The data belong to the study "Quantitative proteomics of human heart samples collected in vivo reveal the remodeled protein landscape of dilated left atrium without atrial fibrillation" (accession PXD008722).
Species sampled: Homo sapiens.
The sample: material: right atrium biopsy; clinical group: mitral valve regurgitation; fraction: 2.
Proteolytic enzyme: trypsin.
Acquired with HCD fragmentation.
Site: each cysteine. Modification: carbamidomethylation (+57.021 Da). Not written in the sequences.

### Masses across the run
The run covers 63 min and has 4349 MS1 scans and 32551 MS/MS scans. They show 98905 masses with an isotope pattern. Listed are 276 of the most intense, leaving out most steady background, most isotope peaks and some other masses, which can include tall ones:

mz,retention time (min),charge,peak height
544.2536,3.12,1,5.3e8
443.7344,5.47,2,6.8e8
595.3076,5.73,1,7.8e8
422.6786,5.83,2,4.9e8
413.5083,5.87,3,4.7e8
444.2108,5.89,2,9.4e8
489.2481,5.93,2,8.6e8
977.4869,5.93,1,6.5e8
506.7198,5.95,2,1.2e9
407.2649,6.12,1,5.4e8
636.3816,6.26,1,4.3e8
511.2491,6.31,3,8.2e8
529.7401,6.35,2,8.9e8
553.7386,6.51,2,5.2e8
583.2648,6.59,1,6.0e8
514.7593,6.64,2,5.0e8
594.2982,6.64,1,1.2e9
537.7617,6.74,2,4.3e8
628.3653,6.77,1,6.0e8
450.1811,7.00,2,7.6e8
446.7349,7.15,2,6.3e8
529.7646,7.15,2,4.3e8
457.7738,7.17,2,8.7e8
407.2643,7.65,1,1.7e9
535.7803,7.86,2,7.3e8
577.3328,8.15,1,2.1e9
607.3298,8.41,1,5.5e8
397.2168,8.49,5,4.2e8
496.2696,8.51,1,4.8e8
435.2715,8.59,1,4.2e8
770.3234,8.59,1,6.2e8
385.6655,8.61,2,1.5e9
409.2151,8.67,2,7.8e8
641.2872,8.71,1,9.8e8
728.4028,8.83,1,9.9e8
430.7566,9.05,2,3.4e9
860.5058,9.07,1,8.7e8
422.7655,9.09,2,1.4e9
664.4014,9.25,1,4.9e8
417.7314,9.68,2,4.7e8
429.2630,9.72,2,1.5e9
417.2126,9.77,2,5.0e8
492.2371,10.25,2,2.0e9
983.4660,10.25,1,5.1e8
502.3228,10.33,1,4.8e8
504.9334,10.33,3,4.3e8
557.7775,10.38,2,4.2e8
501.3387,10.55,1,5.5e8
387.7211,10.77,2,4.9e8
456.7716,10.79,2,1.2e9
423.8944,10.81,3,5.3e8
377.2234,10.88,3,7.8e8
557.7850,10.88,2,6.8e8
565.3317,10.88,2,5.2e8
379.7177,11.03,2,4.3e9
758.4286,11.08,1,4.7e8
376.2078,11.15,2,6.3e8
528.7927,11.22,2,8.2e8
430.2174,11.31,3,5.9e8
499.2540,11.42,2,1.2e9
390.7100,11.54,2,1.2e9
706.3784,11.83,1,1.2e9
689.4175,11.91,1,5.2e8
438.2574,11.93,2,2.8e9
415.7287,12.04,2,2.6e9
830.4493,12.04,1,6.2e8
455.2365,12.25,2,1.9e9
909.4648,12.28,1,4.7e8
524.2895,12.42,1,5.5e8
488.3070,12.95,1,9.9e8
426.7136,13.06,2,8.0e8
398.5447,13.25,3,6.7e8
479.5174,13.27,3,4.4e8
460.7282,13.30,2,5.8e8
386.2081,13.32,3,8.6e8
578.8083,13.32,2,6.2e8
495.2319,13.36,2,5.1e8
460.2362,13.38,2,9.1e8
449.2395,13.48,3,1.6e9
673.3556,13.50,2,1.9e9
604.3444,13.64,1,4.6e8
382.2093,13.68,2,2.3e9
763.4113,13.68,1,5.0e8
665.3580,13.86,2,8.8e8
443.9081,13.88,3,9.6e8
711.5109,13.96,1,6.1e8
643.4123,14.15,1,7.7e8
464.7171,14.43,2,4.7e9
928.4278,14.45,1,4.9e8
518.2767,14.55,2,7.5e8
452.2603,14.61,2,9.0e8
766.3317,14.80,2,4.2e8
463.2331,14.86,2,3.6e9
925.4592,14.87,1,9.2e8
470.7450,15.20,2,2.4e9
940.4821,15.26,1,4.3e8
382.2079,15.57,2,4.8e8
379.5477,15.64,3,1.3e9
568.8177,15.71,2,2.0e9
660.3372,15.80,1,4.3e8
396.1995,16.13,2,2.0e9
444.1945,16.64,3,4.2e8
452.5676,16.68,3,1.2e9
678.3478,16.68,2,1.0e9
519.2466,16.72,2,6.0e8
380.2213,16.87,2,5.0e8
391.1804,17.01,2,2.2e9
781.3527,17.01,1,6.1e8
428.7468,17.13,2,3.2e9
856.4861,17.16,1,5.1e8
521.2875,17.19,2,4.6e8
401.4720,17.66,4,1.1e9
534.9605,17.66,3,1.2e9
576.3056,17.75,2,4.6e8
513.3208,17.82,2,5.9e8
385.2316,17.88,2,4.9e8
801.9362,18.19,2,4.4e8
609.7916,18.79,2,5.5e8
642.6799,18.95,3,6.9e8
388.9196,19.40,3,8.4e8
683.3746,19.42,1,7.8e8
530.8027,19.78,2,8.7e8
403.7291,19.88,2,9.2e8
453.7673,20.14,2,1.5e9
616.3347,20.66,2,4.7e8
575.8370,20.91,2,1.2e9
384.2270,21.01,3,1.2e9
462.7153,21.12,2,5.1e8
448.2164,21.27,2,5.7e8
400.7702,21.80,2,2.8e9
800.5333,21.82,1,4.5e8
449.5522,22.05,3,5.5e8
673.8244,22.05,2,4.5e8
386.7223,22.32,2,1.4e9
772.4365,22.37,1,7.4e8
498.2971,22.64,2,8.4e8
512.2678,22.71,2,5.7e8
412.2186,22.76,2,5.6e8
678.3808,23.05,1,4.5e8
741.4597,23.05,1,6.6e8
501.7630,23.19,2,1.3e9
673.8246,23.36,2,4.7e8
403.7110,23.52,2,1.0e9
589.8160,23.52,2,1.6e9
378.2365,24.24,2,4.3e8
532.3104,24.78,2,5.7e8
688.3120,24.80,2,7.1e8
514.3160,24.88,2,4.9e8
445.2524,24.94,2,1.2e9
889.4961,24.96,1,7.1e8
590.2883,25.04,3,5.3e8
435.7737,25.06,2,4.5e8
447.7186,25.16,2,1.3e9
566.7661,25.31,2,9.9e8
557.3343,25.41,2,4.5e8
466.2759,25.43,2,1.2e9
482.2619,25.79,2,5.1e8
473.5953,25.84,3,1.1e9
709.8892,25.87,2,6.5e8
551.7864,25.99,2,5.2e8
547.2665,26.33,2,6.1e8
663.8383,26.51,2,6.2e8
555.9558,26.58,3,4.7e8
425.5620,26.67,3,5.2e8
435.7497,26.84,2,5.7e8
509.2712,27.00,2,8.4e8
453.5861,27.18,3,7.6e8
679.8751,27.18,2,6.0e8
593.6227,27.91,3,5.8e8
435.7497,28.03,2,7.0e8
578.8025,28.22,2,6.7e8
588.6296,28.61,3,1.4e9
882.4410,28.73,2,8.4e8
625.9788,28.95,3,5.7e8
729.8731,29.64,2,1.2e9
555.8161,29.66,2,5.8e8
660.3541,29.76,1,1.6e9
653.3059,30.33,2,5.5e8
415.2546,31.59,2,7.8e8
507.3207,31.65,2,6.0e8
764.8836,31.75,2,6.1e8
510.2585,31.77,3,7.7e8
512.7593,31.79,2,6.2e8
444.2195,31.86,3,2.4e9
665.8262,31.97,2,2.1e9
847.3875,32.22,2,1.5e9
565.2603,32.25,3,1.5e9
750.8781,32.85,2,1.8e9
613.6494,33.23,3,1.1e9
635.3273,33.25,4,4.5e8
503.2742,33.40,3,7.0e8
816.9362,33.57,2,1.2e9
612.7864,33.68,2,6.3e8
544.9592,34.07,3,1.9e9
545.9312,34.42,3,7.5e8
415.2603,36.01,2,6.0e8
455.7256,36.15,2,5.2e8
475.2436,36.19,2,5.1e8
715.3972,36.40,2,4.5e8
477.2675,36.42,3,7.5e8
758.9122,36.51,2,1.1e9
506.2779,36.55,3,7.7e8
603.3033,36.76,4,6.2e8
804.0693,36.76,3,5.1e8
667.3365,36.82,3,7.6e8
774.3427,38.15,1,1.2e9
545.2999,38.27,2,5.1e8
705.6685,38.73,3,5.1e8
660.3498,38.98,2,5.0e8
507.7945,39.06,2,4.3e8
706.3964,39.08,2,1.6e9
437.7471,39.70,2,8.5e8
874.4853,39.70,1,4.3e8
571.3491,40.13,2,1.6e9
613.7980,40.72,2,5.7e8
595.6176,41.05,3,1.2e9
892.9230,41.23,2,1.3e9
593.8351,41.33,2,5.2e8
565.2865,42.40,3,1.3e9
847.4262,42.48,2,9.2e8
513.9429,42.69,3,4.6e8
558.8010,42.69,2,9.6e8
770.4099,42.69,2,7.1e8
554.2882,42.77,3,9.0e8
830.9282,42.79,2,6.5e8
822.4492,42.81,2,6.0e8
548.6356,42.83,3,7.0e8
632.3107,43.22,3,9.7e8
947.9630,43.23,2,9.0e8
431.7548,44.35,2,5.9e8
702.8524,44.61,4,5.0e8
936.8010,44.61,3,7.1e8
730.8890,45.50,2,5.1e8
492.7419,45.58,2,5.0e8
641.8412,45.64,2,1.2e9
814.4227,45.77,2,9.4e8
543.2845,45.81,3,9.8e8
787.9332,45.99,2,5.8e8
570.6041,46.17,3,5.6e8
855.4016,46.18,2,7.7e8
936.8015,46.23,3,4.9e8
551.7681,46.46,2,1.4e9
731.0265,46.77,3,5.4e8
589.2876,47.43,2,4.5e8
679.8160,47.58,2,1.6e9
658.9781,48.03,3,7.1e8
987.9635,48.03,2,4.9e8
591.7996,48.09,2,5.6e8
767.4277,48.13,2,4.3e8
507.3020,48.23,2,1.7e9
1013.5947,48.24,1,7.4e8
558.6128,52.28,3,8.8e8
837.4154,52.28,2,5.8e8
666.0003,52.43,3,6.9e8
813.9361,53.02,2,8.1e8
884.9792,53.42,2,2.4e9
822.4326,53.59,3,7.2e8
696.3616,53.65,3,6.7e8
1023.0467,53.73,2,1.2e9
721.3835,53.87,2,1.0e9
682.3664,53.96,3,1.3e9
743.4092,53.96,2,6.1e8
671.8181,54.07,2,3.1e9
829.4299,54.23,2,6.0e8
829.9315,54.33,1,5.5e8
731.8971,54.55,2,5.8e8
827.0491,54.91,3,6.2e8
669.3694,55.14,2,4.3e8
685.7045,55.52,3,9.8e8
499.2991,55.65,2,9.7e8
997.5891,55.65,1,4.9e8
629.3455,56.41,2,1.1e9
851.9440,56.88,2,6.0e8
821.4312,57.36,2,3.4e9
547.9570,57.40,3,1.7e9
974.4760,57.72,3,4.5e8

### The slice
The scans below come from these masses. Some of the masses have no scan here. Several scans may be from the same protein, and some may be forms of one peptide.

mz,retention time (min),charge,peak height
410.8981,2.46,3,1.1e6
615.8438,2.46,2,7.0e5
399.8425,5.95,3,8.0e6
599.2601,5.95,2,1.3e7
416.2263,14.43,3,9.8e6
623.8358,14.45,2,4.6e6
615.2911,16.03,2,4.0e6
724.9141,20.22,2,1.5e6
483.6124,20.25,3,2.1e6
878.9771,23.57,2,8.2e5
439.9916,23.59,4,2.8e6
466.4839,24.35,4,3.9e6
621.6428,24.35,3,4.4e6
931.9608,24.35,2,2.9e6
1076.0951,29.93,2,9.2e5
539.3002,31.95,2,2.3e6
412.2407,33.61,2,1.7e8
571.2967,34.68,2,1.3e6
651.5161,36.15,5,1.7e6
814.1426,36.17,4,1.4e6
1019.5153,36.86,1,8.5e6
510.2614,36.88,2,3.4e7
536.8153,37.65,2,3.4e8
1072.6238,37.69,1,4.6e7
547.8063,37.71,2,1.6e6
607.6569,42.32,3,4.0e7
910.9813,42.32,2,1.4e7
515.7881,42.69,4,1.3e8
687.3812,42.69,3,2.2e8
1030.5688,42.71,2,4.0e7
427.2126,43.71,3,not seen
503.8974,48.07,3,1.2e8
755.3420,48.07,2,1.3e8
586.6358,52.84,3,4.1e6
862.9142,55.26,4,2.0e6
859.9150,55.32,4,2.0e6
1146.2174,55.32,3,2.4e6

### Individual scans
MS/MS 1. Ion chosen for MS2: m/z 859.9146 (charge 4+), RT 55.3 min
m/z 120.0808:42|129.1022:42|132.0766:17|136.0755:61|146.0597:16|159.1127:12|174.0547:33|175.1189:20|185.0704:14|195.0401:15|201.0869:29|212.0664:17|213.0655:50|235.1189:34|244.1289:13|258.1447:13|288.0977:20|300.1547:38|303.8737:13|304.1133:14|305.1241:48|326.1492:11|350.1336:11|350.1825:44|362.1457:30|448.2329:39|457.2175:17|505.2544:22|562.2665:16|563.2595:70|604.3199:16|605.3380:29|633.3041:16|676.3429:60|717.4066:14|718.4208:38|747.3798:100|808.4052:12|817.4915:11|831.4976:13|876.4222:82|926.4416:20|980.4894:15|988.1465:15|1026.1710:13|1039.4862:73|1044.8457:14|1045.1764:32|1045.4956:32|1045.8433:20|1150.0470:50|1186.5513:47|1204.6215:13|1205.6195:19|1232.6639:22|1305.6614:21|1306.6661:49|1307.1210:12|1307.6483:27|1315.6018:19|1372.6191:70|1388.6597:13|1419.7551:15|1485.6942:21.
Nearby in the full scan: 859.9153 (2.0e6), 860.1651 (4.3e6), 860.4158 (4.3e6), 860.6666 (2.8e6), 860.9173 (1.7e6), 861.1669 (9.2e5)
Assignments:
y1+ +R 175.12
y3+ +CL 448.23
y4+ +D 563.26
y5+ +L 676.34
y6+ +A 747.38
y7+ +E 876.42
y8+ +Y 1039.49
y9+ +F 1186.55
y10+ +E 1315.60
y11+ +G 1372.62
y12+ +L 1485.69
y19++ 1150.05
y22++ +ADK 1307.12
y23++ +Y 1388.66
y25+++ +SV 988.15
y27+++ +GL 1044.85
b2+ +NW(kyn) 305.12
b3+ +G 362.15
b5+ +LS 562.27
b2-NH3+ 288.10
b4-H2O+ 457.22
int. EA 201.09
int. DK 244.13
int. KE 258.14
int. LGE 300.15
int. YAD 350.13
imm(F) 120.08
imm(Y) 136.08
y27+++ iso1 1045.18
Candidate sequences:
#1 NW(kyn)GLSVYADKPETTKEQLGEFYEALDCLR: very likely

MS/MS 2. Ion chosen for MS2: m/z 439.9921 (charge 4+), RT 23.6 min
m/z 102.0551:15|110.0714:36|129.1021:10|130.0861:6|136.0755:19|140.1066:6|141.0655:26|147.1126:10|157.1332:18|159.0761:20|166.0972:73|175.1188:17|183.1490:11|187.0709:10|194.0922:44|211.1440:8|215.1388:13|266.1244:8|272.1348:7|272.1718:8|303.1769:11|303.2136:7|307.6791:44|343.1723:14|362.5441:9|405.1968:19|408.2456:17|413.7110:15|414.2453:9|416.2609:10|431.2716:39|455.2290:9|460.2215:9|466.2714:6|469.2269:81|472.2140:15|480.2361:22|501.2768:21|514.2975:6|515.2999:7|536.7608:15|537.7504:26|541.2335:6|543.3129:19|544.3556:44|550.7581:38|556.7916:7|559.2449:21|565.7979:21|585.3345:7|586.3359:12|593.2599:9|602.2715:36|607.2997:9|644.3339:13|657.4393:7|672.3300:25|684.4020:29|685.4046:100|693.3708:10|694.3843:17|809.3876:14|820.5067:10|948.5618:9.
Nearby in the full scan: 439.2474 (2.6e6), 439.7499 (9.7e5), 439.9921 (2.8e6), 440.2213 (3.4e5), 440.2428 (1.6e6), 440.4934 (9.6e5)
Assignments:
y1+ +K 147.11
y2+ +R 303.21
y3+ +Q 431.27
y4+ +L 544.36
y5+ +L 657.44
y6+ +Y 820.51
y7+ +Q 948.56
y8++ +H 543.31
y8+++ 362.54
b2+ +RD 272.13
b3+ +A 343.17
b4+ +E 472.21
b5+ +S 559.24
b6+ +I 672.33
b7+ +H 809.39
b7++ 405.20
b8++ +Q 469.23
b9++ +Y 550.76
b10++ +L 607.30
y1-H2O+ 129.10
y1-NH3+ 130.09
y3-NH3+ 414.25
y7-NH3++ 466.27
b5-H2O+ 541.23
b8-H2O++ 460.22
a6+ 644.33
imm(E) 102.06
imm(H) 110.07
imm(Y) 136.08
Candidate sequences:
#1 RDAESIHQYLLQRK: near certain

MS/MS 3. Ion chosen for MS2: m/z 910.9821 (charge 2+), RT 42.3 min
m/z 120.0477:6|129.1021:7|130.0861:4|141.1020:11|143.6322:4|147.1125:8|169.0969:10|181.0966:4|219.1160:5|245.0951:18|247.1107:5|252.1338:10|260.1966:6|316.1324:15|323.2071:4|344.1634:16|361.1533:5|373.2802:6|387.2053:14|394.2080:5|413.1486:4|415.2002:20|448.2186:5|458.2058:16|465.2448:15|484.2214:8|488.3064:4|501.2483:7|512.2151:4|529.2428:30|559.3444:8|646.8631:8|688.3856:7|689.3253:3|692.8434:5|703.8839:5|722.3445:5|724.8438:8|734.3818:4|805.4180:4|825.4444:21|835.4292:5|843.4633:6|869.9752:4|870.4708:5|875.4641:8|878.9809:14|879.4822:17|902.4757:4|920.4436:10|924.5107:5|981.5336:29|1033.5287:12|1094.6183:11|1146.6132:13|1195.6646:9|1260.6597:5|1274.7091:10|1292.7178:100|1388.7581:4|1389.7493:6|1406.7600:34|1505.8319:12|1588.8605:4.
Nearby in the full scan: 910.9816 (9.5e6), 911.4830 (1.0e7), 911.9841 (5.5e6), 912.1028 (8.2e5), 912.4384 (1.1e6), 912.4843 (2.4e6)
Assignments:
y1+ +K 147.11
y2+ +L 260.20
y3+ +L 373.28
y4+ +D 488.31
y5+ +A 559.34
y6+ +E 688.39
y7+ +H 825.44
y8+ +V 924.51
y9+ +G 981.53
y10+ +L 1094.62
y11+ +T 1195.66
y12+ +P 1292.72
y12++ 646.86
y13+ +N 1406.76
y13++ 703.88
y14+ +V 1505.83
y16++ +PM(ox) 875.46
b2+ +AP 169.10
b3+ +M(ox) 316.13
b4+ +V 415.20
b5+ +N 529.24
b14++ 724.84
y1-H2O+ 129.10
y1-NH3+ 130.09
y12-H2O+ 1274.71
y13-H2O+ 1388.76
y15-CH4SO+ 1588.86
y16-CH4SO++ 843.46
b3-CH4SO+ 252.13
b5-CH4SO+ 465.24
b5-NH3+ 512.22
a2+ 141.10
a4+ 387.21
a5+ 501.25
p-CH4SO++ 878.98
p-NH3++ 902.48
int. M(ox)V-CO 219.12
int. PM(ox) 245.10
int. M(ox)V 247.11
int. PM(ox)V 344.16
int. M(ox)VN 361.15
int. PM(ox)VN 458.21
p-CH4SO++ iso1 879.48
Candidate sequences:
#1 APM(ox)VNPTLGVHEADLLK: near certain

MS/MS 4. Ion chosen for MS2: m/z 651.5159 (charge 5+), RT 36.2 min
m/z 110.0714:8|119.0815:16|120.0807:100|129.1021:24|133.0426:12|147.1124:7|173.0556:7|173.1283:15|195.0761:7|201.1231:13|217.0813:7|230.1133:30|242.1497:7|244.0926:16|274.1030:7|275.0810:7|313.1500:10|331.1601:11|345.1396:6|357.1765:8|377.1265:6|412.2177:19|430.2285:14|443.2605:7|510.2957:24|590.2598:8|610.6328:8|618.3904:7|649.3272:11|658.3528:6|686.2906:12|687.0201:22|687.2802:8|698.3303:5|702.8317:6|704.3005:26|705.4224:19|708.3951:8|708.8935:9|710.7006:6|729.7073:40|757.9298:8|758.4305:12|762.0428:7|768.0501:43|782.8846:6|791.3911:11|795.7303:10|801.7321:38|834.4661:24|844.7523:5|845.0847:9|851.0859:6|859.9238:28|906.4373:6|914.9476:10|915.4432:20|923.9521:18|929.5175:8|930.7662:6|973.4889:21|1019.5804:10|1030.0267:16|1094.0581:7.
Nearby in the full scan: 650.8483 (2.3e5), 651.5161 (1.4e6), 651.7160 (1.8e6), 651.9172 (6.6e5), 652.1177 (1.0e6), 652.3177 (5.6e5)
Assignments:
y1+ +K 147.11
y5+ 618.39
y6+ +S 705.42
y7+ +E 834.47
y9+ +GK 1019.58
y9++ 510.30
y13++ 791.39
y14++ +H 859.92
y15++ +Q 923.95
y16++ +V 973.49
y16+++ 649.33
y17++ +L 1030.03
y17+++ 687.02
y18+++ +A 710.70
y19++ +G 1094.06
y19+++ 729.71
y20+++ +D 768.05
y21+++ +T 801.73
b2+ +TQ 230.11
b3+ +T 331.16
b4+ +V 430.23
b5+ +C 590.26
b6+ +N 704.30
y1-H2O+ 129.10
y13-NH3++ 782.88
y15-H2O++ 914.95
y15-NH3++ 915.44
b3-H2O+ 313.15
b4-H2O+ 412.22
b6-H2O+ 686.29
b6-NH3+ 687.28
int. DG 173.06
int. TV-CO 173.13
int. TV 201.12
int. TD 217.08
int. GAL 242.15
int. DGA 244.09
int. TDG 274.10
int. CN 275.08
int. TDGA 345.14
int. DGAL 357.18
imm(H) 110.07
imm(F) 120.08
imm(C(cam)) 133.04
Candidate sequences:
#1 TQTVCNFTDGALVQHQEW(kyn)DGKESTITRK: very likely

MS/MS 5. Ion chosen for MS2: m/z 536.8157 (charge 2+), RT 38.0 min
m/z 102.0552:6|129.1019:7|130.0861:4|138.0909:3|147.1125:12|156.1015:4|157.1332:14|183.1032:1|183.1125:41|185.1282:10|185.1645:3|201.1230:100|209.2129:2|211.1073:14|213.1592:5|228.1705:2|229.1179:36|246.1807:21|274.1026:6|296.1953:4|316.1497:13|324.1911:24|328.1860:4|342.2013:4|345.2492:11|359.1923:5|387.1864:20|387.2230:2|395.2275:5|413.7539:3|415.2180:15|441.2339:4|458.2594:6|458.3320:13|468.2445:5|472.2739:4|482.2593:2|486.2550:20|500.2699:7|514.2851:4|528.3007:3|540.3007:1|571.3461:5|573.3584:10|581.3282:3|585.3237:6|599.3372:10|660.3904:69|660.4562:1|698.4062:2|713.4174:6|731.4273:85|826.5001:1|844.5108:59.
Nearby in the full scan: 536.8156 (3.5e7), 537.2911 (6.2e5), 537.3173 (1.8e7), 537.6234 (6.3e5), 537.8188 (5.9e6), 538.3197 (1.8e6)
Assignments:
y1+ +K 147.11
y2+ +V 246.18
y3+ +V 345.25
y4+ +L 458.33
y5+ +D 573.36
y6+ +S 660.39
y7+ +A 731.43
y8+ +L 844.51
b2+ +EV 229.12
b3+ +L 342.20
b5+ +AS 500.27
y1-H2O+ 129.10
y1-NH3+ 130.09
y2-H2O+ 228.17
y7-H2O+ 713.42
y8-H2O+ 826.50
y8-H2O++ 413.75
b2-H2O+ 211.11
b3-H2O+ 324.19
b4-H2O+ 395.23
b5-H2O+ 482.26
a1+ 102.06
a2+ 201.12
a5+ 472.27
p-NH3++ 528.30
int. LA-CO 157.13
int. LA 185.13
int. VL-CO 185.16
int. VL 213.16
int. ASD 274.10
int. SDL 316.15
int. DLV 328.19
int. LASD 387.19
int. SDLV 415.22
Candidate sequences:
#1 EVLASDLVVK: near certain

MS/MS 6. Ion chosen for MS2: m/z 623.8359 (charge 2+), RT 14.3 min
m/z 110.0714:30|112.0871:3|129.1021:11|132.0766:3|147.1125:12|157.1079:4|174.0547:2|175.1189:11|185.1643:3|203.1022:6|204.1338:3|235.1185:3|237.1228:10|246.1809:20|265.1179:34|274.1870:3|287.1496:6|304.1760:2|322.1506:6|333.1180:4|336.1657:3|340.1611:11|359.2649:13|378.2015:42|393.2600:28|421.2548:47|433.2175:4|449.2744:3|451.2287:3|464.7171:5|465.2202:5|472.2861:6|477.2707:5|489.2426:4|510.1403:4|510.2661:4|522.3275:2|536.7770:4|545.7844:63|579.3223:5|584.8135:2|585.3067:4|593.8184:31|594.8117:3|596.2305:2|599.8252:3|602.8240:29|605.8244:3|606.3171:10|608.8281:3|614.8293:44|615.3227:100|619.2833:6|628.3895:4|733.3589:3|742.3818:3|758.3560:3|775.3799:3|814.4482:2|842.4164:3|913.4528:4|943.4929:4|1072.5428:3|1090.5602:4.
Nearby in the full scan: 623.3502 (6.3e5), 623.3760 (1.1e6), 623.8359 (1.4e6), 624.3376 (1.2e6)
Assignments:
y1+ +R 175.12
y4+ +PSL 472.29
y5+ +R 628.39
y7+ +GE 814.45
y8+ +E 943.49
b2+ +FR 304.18
b3+ +E 433.22
b5+ +GE 619.28
b6+ +R 775.38
b9+ +PSL 1072.54
b9++ 536.78
y1-H2O+ 157.11
b2-NH3+ 287.15
b6-NH3+ 758.36
p-H2O++ 614.83
p-NH3++ 615.32
imm(R-NH3) 112.09
Candidate sequences:
#1 FREGERPSLR: near certain

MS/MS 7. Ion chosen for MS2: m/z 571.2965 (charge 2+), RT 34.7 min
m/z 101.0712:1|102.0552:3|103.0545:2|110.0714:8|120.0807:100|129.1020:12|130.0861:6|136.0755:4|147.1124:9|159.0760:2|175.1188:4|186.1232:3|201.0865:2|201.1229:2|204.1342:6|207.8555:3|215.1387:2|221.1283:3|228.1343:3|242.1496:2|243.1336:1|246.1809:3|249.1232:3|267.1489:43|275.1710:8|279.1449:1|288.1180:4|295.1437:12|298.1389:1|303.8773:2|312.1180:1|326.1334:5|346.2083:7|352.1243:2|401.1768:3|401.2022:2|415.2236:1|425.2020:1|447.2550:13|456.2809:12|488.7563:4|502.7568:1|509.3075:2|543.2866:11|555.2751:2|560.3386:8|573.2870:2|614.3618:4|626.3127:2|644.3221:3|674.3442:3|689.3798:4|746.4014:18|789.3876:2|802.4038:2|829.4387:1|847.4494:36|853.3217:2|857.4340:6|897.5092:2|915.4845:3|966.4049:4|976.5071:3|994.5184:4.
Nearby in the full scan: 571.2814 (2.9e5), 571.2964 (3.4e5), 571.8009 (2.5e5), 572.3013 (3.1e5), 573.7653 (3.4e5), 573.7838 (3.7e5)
Assignments:
y1+ +K 147.11
y2+ +G 204.13
y3+ +A 275.17
y4+ +A 346.21
y5+ +T 447.26
y6+ +I 560.34
y7+ +Q(deam) 689.38
y8+ +G 746.40
y9+ +T 847.45
y10+ +F 994.52
b2+ +FF 295.14
y1-H2O+ 129.10
y1-NH3+ 130.09
y2-H2O+ 186.12
y9-H2O+ 829.44
y9-H2O++ 415.22
y10-H2O+ 976.51
y10-H2O++ 488.76
a2+ 267.15
int. TG 159.08
int. IT 215.14
int. FT-CO 221.13
int. Q(deam)I 243.13
int. FT 249.12
int. TGQ(deam) 288.12
int. TGQ(deam)I 401.20
imm(F) 120.08
Candidate sequences:
#1 FFTGQ(deam)ITAAGK: near certain

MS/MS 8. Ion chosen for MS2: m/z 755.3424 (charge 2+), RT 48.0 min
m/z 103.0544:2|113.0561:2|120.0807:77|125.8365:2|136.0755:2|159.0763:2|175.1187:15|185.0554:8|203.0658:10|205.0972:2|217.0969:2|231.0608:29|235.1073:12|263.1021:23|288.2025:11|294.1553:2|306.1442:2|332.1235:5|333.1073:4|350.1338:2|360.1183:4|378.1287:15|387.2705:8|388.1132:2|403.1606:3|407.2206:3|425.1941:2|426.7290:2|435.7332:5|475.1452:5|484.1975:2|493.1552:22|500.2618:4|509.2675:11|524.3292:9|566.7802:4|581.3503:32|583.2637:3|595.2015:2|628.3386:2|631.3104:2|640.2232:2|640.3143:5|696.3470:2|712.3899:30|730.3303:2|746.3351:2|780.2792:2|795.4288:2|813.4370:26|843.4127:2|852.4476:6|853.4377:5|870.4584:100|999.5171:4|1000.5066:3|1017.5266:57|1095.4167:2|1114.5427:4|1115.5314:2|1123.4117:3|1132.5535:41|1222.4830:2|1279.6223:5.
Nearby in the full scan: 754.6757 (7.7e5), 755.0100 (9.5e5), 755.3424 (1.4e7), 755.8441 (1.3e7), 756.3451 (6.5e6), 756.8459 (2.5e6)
Assignments:
y1+ +R 175.12
y2+ +I 288.20
y3+ +V 387.27
y4+ +H 524.33
y5+ +G 581.35
y6+ +M 712.39
y7+ +T 813.44
y7++ 407.22
y8+ +G 870.46
y8++ 435.73
y9+ +F 1017.53
y9++ 509.27
y10+ +D 1132.55
y10++ 566.78
y11+ +F 1279.62
y11++ 640.31
b2+ +DD 231.06
b3+ +F 378.13
b4+ +D 493.16
b5+ +F 640.22
b10+ 1123.41
b11+ +V 1222.48
y7-H2O+ 795.43
y8-H2O+ 852.45
y8-NH3+ 853.44
y8-H2O++ 426.73
y9-H2O+ 999.52
y9-NH3+ 1000.51
y9-H2O++ 500.26
y10-H2O+ 1114.54
y10-NH3+ 1115.53
y11-H2O++ 631.31
b3-H2O+ 360.12
b4-H2O+ 475.15
b7-H2O+ 780.28
a2+ 203.07
a3+ 350.13
a10+ 1095.42
p-H2O++ 746.34
int. GT 159.08
int. FG 205.10
int. DF-CO 235.11
int. DF 263.10
int. GHV 294.16
int. FGT 306.14
int. MGHV 425.19
imm(F) 120.08
Candidate sequences:
#1 DDFDFGTMGHVIR: near certain

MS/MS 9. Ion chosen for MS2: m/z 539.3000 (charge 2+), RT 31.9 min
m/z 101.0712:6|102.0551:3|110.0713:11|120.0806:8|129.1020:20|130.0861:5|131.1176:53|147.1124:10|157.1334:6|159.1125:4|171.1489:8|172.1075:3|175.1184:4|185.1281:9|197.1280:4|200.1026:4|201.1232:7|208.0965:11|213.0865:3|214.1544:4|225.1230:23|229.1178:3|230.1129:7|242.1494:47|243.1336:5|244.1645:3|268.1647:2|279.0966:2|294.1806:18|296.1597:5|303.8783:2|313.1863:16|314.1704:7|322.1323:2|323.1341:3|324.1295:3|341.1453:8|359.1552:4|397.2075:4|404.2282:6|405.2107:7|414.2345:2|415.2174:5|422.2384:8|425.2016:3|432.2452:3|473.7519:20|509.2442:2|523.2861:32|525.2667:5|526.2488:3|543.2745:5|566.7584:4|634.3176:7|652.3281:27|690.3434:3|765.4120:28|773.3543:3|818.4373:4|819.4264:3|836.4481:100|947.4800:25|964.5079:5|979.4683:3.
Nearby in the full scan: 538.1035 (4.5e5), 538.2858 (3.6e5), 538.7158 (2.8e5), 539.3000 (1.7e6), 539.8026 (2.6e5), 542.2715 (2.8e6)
Assignments:
y1+ +K 147.11
y2+ +F 294.18
y3+ +Q 422.24
y4+ +T 523.29
y5+ +E 652.33
y6+ +L 765.41
y7+ +A 836.45
y8+ +Q 964.51
b2+ +LQ 242.15
b3+ +A 313.19
y1-H2O+ 129.10
y1-NH3+ 130.09
y3-H2O+ 404.23
y3-NH3+ 405.21
y5-H2O+ 634.32
y7-H2O+ 818.44
y7-NH3+ 819.43
y8-NH3+ 947.48
y8-H2O++ 473.75
b2-NH3+ 225.12
b3-NH3+ 296.16
a2+ 214.15
int. AL-CO 157.13
int. QA-CO 172.11
int. AL 185.13
int. QA 200.10
int. TQ 230.11
int. LE 243.13
int. ALE 314.17
int. ETQ-H2O 341.15
int. ETQ 359.16
int. ALET 415.22
imm(Q) 101.07
imm(E) 102.06
imm(F) 120.08
Candidate sequences:
#1 LQALETQFK: near certain

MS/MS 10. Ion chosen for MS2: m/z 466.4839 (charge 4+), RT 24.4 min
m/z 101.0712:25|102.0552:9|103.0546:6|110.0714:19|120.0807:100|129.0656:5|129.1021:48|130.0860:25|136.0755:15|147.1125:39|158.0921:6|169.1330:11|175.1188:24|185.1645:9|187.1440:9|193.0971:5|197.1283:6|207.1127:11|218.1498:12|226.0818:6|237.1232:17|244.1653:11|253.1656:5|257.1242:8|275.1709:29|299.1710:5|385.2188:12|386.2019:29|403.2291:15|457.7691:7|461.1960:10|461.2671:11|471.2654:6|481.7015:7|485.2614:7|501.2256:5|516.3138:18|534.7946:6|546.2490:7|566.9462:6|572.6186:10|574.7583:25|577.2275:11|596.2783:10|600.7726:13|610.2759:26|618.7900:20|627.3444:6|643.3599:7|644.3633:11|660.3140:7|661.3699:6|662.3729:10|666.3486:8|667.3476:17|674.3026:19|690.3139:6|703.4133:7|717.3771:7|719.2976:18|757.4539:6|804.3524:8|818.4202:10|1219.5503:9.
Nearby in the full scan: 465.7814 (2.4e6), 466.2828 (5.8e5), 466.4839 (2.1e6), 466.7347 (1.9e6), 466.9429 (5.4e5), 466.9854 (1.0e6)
Assignments:
y1+ +K 147.11
y2+ +A 218.15
y3+ +G 275.17
y4+ +Q 403.23
y5+ +I 516.31
y16+++ 572.62
b7++ 461.20
b9++ +VA 546.25
b10++ +G 574.76
b11+ +A 1219.55
b11++ 610.28
b12++ +Q 674.30
y1-H2O+ 129.10
y1-NH3+ 130.09
y4-H2O+ 385.22
y4-NH3+ 386.20
y6-NH3+ 627.34
a2+ 207.11
int. AG 129.07
int. GAQ 257.12
int. IQG 299.17
imm(Q) 101.07
imm(H) 110.07
imm(F) 120.08
imm(Y) 136.08
Candidate sequences:
#1 FSDDHYRVAGAQIQGAK: near certain

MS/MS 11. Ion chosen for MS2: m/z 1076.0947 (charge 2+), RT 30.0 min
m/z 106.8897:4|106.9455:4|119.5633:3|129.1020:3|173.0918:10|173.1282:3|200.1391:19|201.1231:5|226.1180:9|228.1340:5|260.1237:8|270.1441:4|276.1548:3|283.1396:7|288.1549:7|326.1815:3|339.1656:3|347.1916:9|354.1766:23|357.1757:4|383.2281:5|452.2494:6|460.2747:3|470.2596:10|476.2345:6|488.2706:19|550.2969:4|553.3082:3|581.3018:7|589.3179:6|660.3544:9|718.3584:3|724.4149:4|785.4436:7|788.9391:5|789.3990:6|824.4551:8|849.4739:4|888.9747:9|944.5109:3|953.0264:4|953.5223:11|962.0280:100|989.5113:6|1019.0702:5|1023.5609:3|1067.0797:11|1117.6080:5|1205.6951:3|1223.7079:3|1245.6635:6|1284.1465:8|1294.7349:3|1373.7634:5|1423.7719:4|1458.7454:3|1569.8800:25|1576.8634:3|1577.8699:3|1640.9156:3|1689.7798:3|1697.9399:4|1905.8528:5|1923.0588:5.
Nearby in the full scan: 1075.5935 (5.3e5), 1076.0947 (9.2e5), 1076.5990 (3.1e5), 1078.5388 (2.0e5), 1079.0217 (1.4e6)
Assignments:
y2+ +EK 276.15
y3+ +A 347.19
y4+ +E 476.23
y5+ +L 589.32
y6+ +E 718.36
y7+ +A 789.40
y9+ +TV 989.51
y10+ +K 1117.61
y11+ +Q 1245.66
y12+ +K 1373.76
y14+ +PV 1569.88
y14++ 785.44
y15+ +A 1640.92
y16+ +G 1697.94
y16++ 849.47
y18+ +PQ 1923.06
y18++ 962.03
b2+ +NI 228.13
b6+ 581.30
y1-H2O+ 129.10
y10-H2O++ 550.30
y18-H2O++ 953.03
y18-NH3++ 953.52
a2+ 200.14
a6+ 553.31
p-NH3++ 1067.08
int. TV-CO 173.13
int. TV 201.12
int. PQ 226.12
int. PQG 283.14
int. PQGA 354.18
Candidate sequences:
#1 NIPQGAPVKQKTVAELEAEK selected as M+1: near certain

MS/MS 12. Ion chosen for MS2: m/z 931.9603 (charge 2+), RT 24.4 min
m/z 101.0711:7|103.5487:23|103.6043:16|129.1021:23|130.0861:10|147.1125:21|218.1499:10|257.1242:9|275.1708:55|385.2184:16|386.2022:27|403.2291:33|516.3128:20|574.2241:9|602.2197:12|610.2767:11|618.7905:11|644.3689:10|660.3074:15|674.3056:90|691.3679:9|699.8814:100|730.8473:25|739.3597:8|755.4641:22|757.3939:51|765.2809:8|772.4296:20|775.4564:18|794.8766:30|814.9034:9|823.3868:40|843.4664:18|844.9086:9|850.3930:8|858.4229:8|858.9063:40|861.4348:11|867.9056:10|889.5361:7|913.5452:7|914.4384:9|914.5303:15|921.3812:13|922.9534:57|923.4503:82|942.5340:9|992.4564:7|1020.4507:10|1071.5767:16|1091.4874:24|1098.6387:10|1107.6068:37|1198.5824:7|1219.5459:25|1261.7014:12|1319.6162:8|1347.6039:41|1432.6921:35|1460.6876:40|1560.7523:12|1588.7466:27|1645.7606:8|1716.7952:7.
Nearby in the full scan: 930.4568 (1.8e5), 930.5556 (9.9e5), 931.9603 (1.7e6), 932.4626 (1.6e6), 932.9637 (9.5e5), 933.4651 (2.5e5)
Same neutral mass as scan 10, in a different charge state and at about the same time. Shared peaks include scan 10's b11+, b11++, b12++, y1+, y2+, y3+, y4+ and y5+.
Assignments:
y1+ +K 147.11
y2+ +A 218.15
y3+ +G 275.17
y4+ +Q 403.23
y5+ +I 516.31
y6+ +Q 644.37
y8+ +GA 772.43
y9+ +A 843.47
y10+ +V 942.53
y11+ +R 1098.64
y12+ +Y 1261.70
y13++ +H 699.88
y14++ +D 757.39
y15++ +D 814.90
y16++ +S 858.42
b5+ 602.22
b6+ +Y 765.28
b7+ +R 921.38
b8+ +V 1020.45
b9+ +A 1091.49
b11+ +GA 1219.55
b11++ 610.28
b12+ +Q 1347.60
b12++ 674.31
b13+ +I 1460.69
b13++ 730.85
b14+ +Q 1588.75
b14++ 794.88
b15+ +G 1645.76
b15++ 823.39
b16+ +A 1716.80
b16++ 858.91
y1-H2O+ 129.10
y1-NH3+ 130.09
y4-H2O+ 385.22
y4-NH3+ 386.20
y13-NH3++ 691.37
b16-NH3++ 850.39
a5+ 574.22
a8+ 992.46
a12+ 1319.62
a13+ 1432.69
a14+ 1560.75
p-H2O++ 922.95
p-NH3++ 923.45
int. GAQ 257.12
imm(Q) 101.07
Candidate sequences:
#1 FSDDHYRVAGAQIQGAK: near certain

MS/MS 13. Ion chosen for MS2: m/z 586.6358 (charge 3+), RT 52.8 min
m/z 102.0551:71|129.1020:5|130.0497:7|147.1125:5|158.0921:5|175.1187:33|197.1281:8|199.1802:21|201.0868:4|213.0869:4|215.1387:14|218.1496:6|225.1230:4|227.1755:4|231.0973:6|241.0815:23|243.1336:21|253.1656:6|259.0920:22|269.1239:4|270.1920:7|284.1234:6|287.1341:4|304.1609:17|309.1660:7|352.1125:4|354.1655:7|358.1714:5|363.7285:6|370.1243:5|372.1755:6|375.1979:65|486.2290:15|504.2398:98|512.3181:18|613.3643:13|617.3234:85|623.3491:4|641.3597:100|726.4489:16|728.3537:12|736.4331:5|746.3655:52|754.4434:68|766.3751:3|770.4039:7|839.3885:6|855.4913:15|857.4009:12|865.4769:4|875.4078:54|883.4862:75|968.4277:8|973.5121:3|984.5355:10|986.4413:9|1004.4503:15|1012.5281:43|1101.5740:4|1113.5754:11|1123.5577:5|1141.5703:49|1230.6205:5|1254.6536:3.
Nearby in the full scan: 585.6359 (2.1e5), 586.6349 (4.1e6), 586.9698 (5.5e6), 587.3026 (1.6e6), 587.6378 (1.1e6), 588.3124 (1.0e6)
Assignments: none made
Candidate sequences: unidentified

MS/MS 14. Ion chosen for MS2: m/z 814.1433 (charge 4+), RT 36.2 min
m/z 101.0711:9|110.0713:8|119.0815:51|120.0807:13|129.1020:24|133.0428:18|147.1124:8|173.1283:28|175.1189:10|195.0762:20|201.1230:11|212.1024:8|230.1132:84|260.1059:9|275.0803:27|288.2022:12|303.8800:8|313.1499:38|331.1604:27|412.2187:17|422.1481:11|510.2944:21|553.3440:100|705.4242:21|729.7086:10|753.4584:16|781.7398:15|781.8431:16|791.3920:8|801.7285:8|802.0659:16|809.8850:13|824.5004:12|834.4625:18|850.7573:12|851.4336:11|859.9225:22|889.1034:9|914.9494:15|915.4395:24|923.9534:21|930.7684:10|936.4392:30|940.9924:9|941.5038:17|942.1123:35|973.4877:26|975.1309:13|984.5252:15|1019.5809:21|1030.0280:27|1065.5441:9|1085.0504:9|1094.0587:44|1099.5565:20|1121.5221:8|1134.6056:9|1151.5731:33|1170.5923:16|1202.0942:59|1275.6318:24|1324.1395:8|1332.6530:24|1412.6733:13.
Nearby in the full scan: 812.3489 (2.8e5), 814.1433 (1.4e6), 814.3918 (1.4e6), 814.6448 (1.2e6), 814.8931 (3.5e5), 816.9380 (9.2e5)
The same neutral mass as scan 4, at another charge and at about the same time. The peaks in common include that scan's y13++, y14++, y15++, y16++, y17++, y19++, y19+++ and y21+++.
Assignments:
y1+ +K 147.11
y6+ 705.42
y7+ +E 834.46
y9+ +GK 1019.58
y9++ 510.29
y10+ +D 1134.61
y13++ +QEW(kyn) 791.39
y14++ +H 859.92
y15++ +Q 923.95
y16++ +V 973.49
y17++ +L 1030.03
y18++ +A 1065.54
y19++ +G 1094.06
y19+++ 729.71
y20++ +D 1151.57
y21++ +T 1202.09
y21+++ 801.73
y22++ +F 1275.63
y22+++ 850.76
y23++ +N 1332.65
y24++ +C 1412.67
y24+++ 942.11
y25+++ +V 975.13
b2+ +TQ 230.11
b3+ +T 331.16
y1-H2O+ 129.10
y15-H2O++ 914.95
y15-NH3++ 915.44
y19-H2O++ 1085.05
y23-NH3++ 1324.14
b2-H2O+ 212.10
b3-H2O+ 313.15
b4-H2O+ 412.22
p-NH3++++ 809.89
int. TV-CO 173.13
int. TV 201.12
int. VC 260.11
int. CN 275.08
int. CNF 422.15
imm(Q) 101.07
imm(H) 110.07
imm(F) 120.08
imm(C(cam)) 133.04
y21+++ iso1 802.07
Candidate sequences:
#1 TQTVCNFTDGALVQHQEW(kyn)DGKESTITRK: very likely

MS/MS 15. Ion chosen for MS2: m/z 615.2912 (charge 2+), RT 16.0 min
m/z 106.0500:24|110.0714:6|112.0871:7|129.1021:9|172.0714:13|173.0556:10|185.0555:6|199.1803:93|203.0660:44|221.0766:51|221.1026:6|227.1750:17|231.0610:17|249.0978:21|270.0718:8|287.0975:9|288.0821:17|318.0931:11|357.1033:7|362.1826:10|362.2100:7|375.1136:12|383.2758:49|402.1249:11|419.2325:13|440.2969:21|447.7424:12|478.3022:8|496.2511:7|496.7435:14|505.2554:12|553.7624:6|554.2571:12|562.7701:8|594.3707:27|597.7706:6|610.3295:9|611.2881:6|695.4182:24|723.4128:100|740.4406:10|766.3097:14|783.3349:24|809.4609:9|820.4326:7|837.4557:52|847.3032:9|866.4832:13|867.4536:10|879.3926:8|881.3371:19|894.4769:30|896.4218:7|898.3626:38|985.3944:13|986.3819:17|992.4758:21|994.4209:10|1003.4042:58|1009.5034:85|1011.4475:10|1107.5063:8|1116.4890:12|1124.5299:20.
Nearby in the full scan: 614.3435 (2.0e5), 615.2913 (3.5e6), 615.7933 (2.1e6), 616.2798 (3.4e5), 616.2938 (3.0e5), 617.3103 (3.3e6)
Assignments:
y1+ +S 106.05
y2+ +D 221.08
y9+ 847.30
y10+ +R 1003.40
y11+ +I 1116.49
b2+ +LI 227.18
b3+ +R 383.28
b4+ +G 440.30
b6+ +PG 594.37
b7+ +E 723.41
b7++ 362.21
b8+ +N 837.46
b8++ 419.23
b9+ +G 894.48
b9++ 447.74
b10+ +D 1009.50
b10++ 505.26
b11+ +D 1124.53
b11++ 562.77
y2-H2O+ 203.07
y3-H2O+ 318.09
y4-H2O+ 375.11
y10-H2O+ 985.39
y10-NH3+ 986.38
b8-NH3+ 820.43
b10-NH3+ 992.48
b10-H2O++ 496.25
b10-NH3++ 496.74
b11-NH3+ 1107.51
b11-H2O++ 553.76
b11-NH3++ 554.26
a2+ 199.18
a7+ 695.42
a8+ 809.46
a9+ 866.48
int. NG 172.07
int. GD 173.06
int. DD 231.06
int. NGD 287.10
int. GDD 288.08
int. NGDD 402.12
imm(R-NH3) 112.09
Candidate sequences:
#1 LIRGPGENGDDS: near certain

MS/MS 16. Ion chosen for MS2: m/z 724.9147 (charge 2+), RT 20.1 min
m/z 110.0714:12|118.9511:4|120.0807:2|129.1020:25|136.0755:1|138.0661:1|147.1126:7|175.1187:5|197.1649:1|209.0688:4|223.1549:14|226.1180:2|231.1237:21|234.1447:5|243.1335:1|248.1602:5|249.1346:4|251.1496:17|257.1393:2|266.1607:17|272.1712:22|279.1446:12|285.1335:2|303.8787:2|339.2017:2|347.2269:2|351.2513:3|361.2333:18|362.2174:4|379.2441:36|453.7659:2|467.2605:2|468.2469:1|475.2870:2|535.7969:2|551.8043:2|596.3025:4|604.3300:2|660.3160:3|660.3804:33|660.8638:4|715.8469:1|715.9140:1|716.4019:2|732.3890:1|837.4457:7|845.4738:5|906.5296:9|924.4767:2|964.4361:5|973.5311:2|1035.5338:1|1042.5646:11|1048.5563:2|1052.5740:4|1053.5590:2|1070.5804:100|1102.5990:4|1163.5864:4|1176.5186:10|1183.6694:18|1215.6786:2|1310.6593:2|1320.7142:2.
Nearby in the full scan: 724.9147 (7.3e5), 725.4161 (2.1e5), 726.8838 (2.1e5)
Assignments:
y1+ +K 147.11
y2+ +S 234.14
y3+ +L 347.23
y4+ +Q 475.29
y5+ +E 604.33
y6+ +Q 732.39
y7+ +L 845.47
y8+ +Q 973.53
y9+ +P 1070.58
y9++ 535.80
y10+ +I 1183.67
y11+ +H 1320.71
y11++ 660.86
b2+ +KH 266.16
b3+ +I 379.24
b9+ 1102.60
b9++ 551.80
b10+ +L 1215.68
y1-H2O+ 129.10
y9-H2O+ 1052.57
y9-NH3+ 1053.56
b2-NH3+ 249.13
b3-H2O+ 361.23
b3-NH3+ 362.22
a3+ 351.25
p-H2O++ 715.91
p-NH3++ 716.40
int. HI-CO 223.15
int. PQ 226.12
int. HI 251.15
int. IPQ 339.20
int. PQLQ 467.26
int. PQLQE 596.30
imm(H) 110.07
Candidate sequences:
#1 KHIPQLQEQLSK: near certain

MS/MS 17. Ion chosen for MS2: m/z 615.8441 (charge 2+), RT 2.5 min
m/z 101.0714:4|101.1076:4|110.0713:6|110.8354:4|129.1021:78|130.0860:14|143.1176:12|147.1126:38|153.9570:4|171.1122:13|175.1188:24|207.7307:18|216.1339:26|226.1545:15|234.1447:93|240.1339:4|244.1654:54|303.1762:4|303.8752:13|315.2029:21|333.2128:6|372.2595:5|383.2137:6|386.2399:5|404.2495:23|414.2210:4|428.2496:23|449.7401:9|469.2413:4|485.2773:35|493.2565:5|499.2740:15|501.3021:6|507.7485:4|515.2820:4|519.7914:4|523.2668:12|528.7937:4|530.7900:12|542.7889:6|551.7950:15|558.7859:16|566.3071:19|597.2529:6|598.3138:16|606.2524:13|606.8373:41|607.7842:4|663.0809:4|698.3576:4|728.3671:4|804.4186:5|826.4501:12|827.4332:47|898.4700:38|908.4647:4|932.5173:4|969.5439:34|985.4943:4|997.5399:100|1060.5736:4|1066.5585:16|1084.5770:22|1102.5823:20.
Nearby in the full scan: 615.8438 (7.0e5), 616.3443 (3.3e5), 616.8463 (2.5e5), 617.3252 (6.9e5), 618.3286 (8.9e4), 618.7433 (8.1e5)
Assignments:
y1+ +K 147.11
y2+ +S 234.14
y3+ +V 333.21
y4+ +A 404.25
y7+ +RED 804.42
y8+ +K 932.52
y9+ +Q 1060.57
y9++ 530.79
y10++ +A 566.31
b2+ +VA 171.11
b7+ 827.43
b7++ 414.22
b8+ +A 898.47
b8++ 449.74
b9+ +V 997.54
b9++ 499.27
b10+ +S 1084.58
b10++ 542.79
y1-H2O+ 129.10
y1-NH3+ 130.09
y2-H2O+ 216.13
y3-H2O+ 315.20
y4-H2O+ 386.24
b10-H2O+ 1066.56
a2+ 143.12
a9+ 969.54
p-H2O++ 606.84
imm(Q) 101.07
imm(K) 101.11
Candidate sequences:
#1 VAQKREDAVSK: near certain

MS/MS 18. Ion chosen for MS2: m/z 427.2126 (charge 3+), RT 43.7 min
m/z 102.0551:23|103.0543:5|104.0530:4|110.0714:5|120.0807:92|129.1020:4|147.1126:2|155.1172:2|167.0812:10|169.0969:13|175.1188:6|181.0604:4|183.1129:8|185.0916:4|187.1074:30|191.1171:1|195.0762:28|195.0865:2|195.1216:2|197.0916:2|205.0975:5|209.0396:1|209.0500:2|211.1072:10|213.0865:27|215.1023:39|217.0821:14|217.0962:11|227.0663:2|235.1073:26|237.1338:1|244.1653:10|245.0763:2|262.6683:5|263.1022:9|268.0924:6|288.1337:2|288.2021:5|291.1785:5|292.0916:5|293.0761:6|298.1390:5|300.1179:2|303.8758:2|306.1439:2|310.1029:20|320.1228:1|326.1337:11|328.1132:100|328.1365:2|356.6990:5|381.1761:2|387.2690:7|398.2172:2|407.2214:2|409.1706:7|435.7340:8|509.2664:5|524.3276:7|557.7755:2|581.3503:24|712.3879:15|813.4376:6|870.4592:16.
Relative to scan 8, this peptide measures about 230.05 Da lighter. Shared peaks include that scan's y4+, y5+, y6+, y7+, y7++, y8+, y8++ and y9++. Moved by the same mass: scan 8's b4+ to 263.10 (b2+ here).
Assignments:
y1+ +R 175.12
y2+ +I 288.20
y3+ +V 387.27
y4+ +H 524.33
y4++ 262.67
y5+ +G 581.35
y5++ 291.18
y6+ +M 712.39
y6++ 356.70
y7+ +T 813.44
y7++ 407.22
y8+ +G 870.46
y8++ 435.73
y9++ +F 509.27
b2+ +FD 263.10
y7-H2O++ 398.22
y10-H2O++ 557.78
a2+ 235.11
int. FGT-H2O 288.13
int. FGT 306.14
int. DFG 320.12
imm(M) 104.05
imm(H) 110.07
imm(F) 120.08
Candidate sequences:
#1 FDFGTMGHVIR: near certain

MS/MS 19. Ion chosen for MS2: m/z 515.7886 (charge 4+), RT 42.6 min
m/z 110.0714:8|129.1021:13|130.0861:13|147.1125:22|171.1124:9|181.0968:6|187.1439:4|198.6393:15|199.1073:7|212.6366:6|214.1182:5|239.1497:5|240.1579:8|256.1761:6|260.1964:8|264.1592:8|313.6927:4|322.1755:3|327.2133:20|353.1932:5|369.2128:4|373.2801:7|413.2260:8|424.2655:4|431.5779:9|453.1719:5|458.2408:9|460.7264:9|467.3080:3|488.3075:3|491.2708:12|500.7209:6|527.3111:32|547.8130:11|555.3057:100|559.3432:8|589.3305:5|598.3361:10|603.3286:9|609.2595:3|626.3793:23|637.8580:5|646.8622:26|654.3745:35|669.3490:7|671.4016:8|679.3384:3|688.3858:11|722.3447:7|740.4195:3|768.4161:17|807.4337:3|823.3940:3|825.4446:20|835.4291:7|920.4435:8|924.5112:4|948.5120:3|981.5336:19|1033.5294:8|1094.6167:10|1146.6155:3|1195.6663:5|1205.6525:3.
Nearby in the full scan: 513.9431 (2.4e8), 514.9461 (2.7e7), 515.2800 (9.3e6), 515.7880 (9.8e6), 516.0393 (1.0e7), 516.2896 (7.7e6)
Compared with scan 3, this peptide measures about 239.18 Da heavier. The peaks in common include scan 3's y5+, y6+, y7+, y8+, y9+, y10+, y11+ and y12++. Moved by the same mass: scan 3's b3+ to 555.31 (b5+ here), b4+ to 654.37 (b6+ here), b5+ to 768.42 (b7+ here).
Assignments:
y1+ +K 147.11
y2+ +L 260.20
y3+ +L 373.28
y3++ 187.14
y4+ +D 488.31
y5+ +A 559.34
y6+ +E 688.39
y7+ +H 825.44
y7++ 413.23
y8+ +V 924.51
y9+ +G 981.53
y9++ 491.27
y10+ +L 1094.62
y10++ 547.81
y11+ +T 1195.67
y11++ 598.34
y12++ +P 646.86
y12+++ 431.58
b2+ +VR 256.18
b3+ +A 327.21
b4+ +P 424.27
b4++ 212.64
b5+ +M 555.31
b6+ +V 654.37
b7+ +N 768.42
y1-H2O+ 129.10
y1-NH3+ 130.09
y7-H2O+ 807.43
y11-H2O++ 589.33
y12-H2O++ 637.86
b2-NH3+ 239.15
b9-H2O+ 948.51
b16-H2O++ 835.43
a5+ 527.31
a6+ 626.38
a7+ 740.42
int. LG 171.11
int. PT-H2O 181.10
int. PT 199.11
int. VN 214.12
int. PTLG 369.21
int. HEAD 453.17
imm(H) 110.07
Candidate sequences:
#1 VRAPMVNPTLGVHEADLLK: near certain

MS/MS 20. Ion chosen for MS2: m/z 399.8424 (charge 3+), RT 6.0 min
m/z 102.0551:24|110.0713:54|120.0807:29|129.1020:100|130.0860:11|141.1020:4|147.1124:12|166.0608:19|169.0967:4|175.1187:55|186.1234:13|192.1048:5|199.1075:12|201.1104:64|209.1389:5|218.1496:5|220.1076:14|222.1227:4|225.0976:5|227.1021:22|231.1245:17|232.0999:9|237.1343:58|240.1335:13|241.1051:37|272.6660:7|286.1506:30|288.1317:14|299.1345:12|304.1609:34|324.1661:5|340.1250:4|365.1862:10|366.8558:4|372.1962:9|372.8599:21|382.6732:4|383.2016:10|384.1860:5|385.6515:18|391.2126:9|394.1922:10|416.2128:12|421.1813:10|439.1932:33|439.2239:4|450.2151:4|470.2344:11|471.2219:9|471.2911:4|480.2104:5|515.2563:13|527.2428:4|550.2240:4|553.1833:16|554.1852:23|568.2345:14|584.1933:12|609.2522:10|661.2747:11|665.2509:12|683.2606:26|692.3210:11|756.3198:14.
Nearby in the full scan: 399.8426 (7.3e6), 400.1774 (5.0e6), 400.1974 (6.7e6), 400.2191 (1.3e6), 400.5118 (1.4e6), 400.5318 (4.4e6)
Assignments:
y1+ +R 175.12
y2+ +E 304.16
y3++ +P 201.11
y4+ +N 515.26
b2+ +VH 237.13
b3+ +S 324.17
b4+ +D 439.19
b5+ +E 568.23
b6+ +D 683.26
y2-H2O+ 286.15
y3-H2O+ 383.20
y3-NH3+ 384.19
y3-H2O++ 192.10
b4-H2O+ 421.18
b5-H2O+ 550.22
b6-H2O+ 665.25
a2+ 209.14
int. PE-CO 199.11
int. HS 225.10
int. PE 227.10
int. HSD 340.13
imm(E) 102.06
imm(H) 110.07
Candidate sequences:
#1 VHSDEDNPER: near certain

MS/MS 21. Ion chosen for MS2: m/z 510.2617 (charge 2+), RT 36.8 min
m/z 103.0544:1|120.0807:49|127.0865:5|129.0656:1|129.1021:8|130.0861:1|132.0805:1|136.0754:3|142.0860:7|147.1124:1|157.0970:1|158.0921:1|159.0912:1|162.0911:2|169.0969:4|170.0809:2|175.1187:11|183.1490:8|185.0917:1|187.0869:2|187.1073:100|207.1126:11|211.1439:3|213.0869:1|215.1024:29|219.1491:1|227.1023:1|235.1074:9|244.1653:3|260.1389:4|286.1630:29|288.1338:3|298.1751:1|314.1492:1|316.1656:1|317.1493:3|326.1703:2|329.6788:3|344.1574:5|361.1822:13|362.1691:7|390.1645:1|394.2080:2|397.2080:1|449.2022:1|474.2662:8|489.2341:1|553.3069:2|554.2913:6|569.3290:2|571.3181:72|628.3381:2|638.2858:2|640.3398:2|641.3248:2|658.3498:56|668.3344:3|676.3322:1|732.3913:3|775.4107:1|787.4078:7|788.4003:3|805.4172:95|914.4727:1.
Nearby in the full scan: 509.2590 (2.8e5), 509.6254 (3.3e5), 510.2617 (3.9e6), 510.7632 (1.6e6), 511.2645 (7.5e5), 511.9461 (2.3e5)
Assignments:
y1+ +R 175.12
y3+ +GE 361.18
y4+ +I 474.27
y5+ +P 571.32
y5++ 286.16
y6+ +S 658.35
y6++ 329.68
y7+ +F 805.42
b2+ +DV 215.10
b3+ +F 362.17
b4+ +S 449.20
y1-NH3+ 158.09
y5-H2O+ 553.31
y5-NH3+ 554.29
y6-H2O+ 640.34
y7-H2O+ 787.41
y7-H2O++ 394.21
b3-H2O+ 344.16
b6-H2O+ 641.32
a2+ 187.11
int. SP-CO 157.10
int. PI-CO 183.15
int. SP 185.09
int. FS-CO 207.11
int. PI 211.14
int. FS 235.11
int. SPI 298.18
int. PIGE 397.21
imm(F) 120.08
Candidate sequences:
#1 DVFSPIGER: near certain

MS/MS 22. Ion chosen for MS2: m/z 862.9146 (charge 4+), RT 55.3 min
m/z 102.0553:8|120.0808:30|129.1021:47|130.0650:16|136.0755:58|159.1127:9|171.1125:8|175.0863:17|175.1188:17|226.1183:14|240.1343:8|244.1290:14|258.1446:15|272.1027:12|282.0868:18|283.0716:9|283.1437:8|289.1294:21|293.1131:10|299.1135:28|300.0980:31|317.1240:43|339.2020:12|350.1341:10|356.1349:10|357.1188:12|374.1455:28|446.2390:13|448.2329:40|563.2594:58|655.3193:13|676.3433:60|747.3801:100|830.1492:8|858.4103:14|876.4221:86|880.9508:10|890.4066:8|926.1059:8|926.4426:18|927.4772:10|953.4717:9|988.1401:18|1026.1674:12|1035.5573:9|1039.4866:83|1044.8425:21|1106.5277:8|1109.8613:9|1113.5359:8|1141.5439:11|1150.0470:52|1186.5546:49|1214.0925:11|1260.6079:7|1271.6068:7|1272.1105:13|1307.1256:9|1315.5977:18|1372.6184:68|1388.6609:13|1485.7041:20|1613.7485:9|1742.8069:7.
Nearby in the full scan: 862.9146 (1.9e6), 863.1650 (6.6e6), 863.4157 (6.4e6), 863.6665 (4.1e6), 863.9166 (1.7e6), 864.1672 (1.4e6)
Against scan 1, this peptide measures about 12.00 Da heavier. Recurring here: that scan's y10+, y11+, y12+, y19++, y22++, y23++, y25+++ and y27+++. Shifted by that mass: scan 1's b2+ to 317.12, b3+ to 374.15.
Assignments:
y1+ +R 175.12
y3+ +CL 448.23
y4+ +D 563.26
y5+ +L 676.34
y6+ +A 747.38
y7+ +E 876.42
y8+ +Y 1039.49
y9+ +F 1186.55
y10+ +E 1315.60
y11+ +G 1372.62
y12+ +L 1485.70
y13+ +Q 1613.75
y14+ +E 1742.81
y19++ 1150.05
y20++ +K 1214.09
y21++ +D 1271.61
y22++ +A 1307.13
y23++ +Y 1388.66
y23+++ 926.11
y25+++ +SV 988.14
y27+++ +GL 1044.84
b2+ +NW(ox) 317.12
b3+ +G 374.15
b17+++ 655.32
b22+++ 858.41
y19-NH3++ 1141.54
b2-H2O+ 299.11
b2-NH3+ 300.10
b3-H2O+ 356.13
b3-NH3+ 357.12
b8-NH3+ 890.41
a2+ 289.13
int. GL 171.11
int. KE-H2O 240.13
int. DK 244.13
int. KE 258.14
int. YE 293.11
int. YAD 350.13
imm(E) 102.06
imm(F) 120.08
imm(Y) 136.08
y23+++ iso1 926.44
y21++ iso1 1272.11
Candidate sequences:
#1 NW(ox)GLSVYADKPETTKEQLGEFYEALDCLR: likely

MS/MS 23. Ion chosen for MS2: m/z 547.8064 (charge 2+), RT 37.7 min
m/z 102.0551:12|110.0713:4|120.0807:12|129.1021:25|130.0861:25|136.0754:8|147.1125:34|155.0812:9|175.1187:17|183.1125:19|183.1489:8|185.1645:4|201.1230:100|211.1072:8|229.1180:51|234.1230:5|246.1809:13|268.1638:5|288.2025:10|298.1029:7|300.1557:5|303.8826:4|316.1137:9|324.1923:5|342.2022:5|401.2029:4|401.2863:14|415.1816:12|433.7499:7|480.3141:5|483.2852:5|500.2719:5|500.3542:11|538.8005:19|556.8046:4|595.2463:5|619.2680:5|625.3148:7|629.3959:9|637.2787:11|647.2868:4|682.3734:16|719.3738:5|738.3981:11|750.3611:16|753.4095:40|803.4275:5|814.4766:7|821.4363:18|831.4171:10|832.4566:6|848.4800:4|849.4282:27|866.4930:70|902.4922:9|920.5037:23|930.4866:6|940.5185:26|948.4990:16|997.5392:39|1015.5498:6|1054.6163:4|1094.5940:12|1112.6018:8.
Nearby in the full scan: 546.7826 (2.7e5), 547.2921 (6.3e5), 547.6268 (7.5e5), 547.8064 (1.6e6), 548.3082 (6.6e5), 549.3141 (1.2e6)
Against scan 5, the neutral mass is about 21.98 Da heavier. Shared peaks include that scan's b2+, b3+, b5+, y1+ and y2+. Shifted by that mass: scan 5's y6+ to 682.37, y7+ to 753.41, y8+ to 866.49.
Assignments:
y1+ +K 147.11
y2+ +V 246.18
y6+ 682.37
y7+ +A 753.41
y8+ +L 866.49
y8++ 433.75
y9++ +V 483.29
b2+ +EV 229.12
b3+ +L 342.20
b5+ +AS 500.27
b6+ +D(na) 637.28
b7+ +L 750.36
b8+ +V 849.43
b9+ +V 948.50
y1-H2O+ 129.10
y1-NH3+ 130.09
y8-H2O+ 848.48
b2-H2O+ 211.11
b3-H2O+ 324.19
b6-H2O+ 619.27
b8-H2O+ 831.42
b9-H2O+ 930.49
a1+ 102.06
a2+ 201.12
a8+ 821.44
a9+ 920.50
p-H2O++ 538.80
Candidate sequences:
#1 EVLASDLVVK with a sodium ion in place of a proton (+21.982 Da) (unlocalised): very likely

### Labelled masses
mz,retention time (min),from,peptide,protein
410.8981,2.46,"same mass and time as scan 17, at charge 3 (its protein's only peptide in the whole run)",VAQKREDAVSK,SSR3 (rests on one peptide)
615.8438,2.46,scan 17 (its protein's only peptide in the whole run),VAQKREDAVSK,SSR3 (rests on one peptide)
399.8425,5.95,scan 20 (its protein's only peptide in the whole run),VHSDEDNPER,LYRM9 (rests on one peptide)
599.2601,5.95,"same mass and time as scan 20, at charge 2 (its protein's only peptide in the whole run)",VHSDEDNPER,LYRM9 (rests on one peptide)
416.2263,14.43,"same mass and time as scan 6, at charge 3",FREGERPSLR,EIF3M
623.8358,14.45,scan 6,FREGERPSLR,EIF3M
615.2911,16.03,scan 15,LIRGPGENGDDS,TWF2
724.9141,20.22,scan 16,KHIPQLQEQLSK,ARHGEF12
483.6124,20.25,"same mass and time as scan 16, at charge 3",KHIPQLQEQLSK,ARHGEF12
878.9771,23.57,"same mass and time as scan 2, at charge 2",RDAESIHQYLLQRK,NPEPPS
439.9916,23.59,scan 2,RDAESIHQYLLQRK,NPEPPS
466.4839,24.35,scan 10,FSDDHYRVAGAQIQGAK,NNT
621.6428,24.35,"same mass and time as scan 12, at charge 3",FSDDHYRVAGAQIQGAK,NNT
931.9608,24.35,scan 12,FSDDHYRVAGAQIQGAK,NNT
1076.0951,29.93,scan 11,NIPQGAPVKQKTVAELEAEK selected as M+1,NNT
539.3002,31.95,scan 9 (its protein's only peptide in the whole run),LQALETQFK,SMCO1 (rests on one peptide)
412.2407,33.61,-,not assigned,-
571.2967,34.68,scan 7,FFTGQ(deam)ITAAGK,NNT
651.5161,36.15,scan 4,TQTVCNFTDGALVQHQEW(kyn)DGKESTITRK,FABP5 (or a close relative)
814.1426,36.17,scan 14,TQTVCNFTDGALVQHQEW(kyn)DGKESTITRK,FABP5 (or a close relative)
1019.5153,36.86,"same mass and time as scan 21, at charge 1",DVFSPIGER,NPEPPS
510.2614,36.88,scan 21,DVFSPIGER,NPEPPS
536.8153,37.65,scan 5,EVLASDLVVK,NNT
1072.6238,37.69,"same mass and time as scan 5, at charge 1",EVLASDLVVK,NNT
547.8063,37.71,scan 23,"EVLASDLVVK plus a sodium ion in place of a proton (+21.982 Da), site not determined",NNT
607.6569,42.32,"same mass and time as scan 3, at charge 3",APM(ox)VNPTLGVHEADLLK,NNT
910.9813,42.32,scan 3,APM(ox)VNPTLGVHEADLLK,NNT
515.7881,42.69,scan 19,VRAPMVNPTLGVHEADLLK,NNT
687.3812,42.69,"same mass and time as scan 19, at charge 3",VRAPMVNPTLGVHEADLLK,NNT
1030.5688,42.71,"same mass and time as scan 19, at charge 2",VRAPMVNPTLGVHEADLLK,NNT
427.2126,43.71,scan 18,FDFGTMGHVIR,NNT
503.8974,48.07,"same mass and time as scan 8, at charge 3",DDFDFGTMGHVIR,NNT
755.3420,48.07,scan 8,DDFDFGTMGHVIR,NNT
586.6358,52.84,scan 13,not assigned,-
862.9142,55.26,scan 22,NW(ox)GLSVYADKPETTKEQLGEFYEALDCLR (uncertain),"ORM1, if the peptide is right"
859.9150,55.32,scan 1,NW(kyn)GLSVYADKPETTKEQLGEFYEALDCLR,ORM1
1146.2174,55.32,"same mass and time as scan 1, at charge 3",NW(kyn)GLSVYADKPETTKEQLGEFYEALDCLR,ORM1

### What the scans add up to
- Scans 2 and 21: 2 peptides of Puromycin-sensitive aminopeptidase (NPEPPS, P55786). These scans cover residues 681-689 and 900-913 of its 919 residues.
- Scans 3, 5, 7, 8, 10, 11, 12, 18, 19 and 23: 8 peptides of NAD(P) transhydrogenase, mitochondrial (NNT, Q13423). These scans cover residues 101-146, 214-224, 412-424 and 443-462 of its 1086 residues.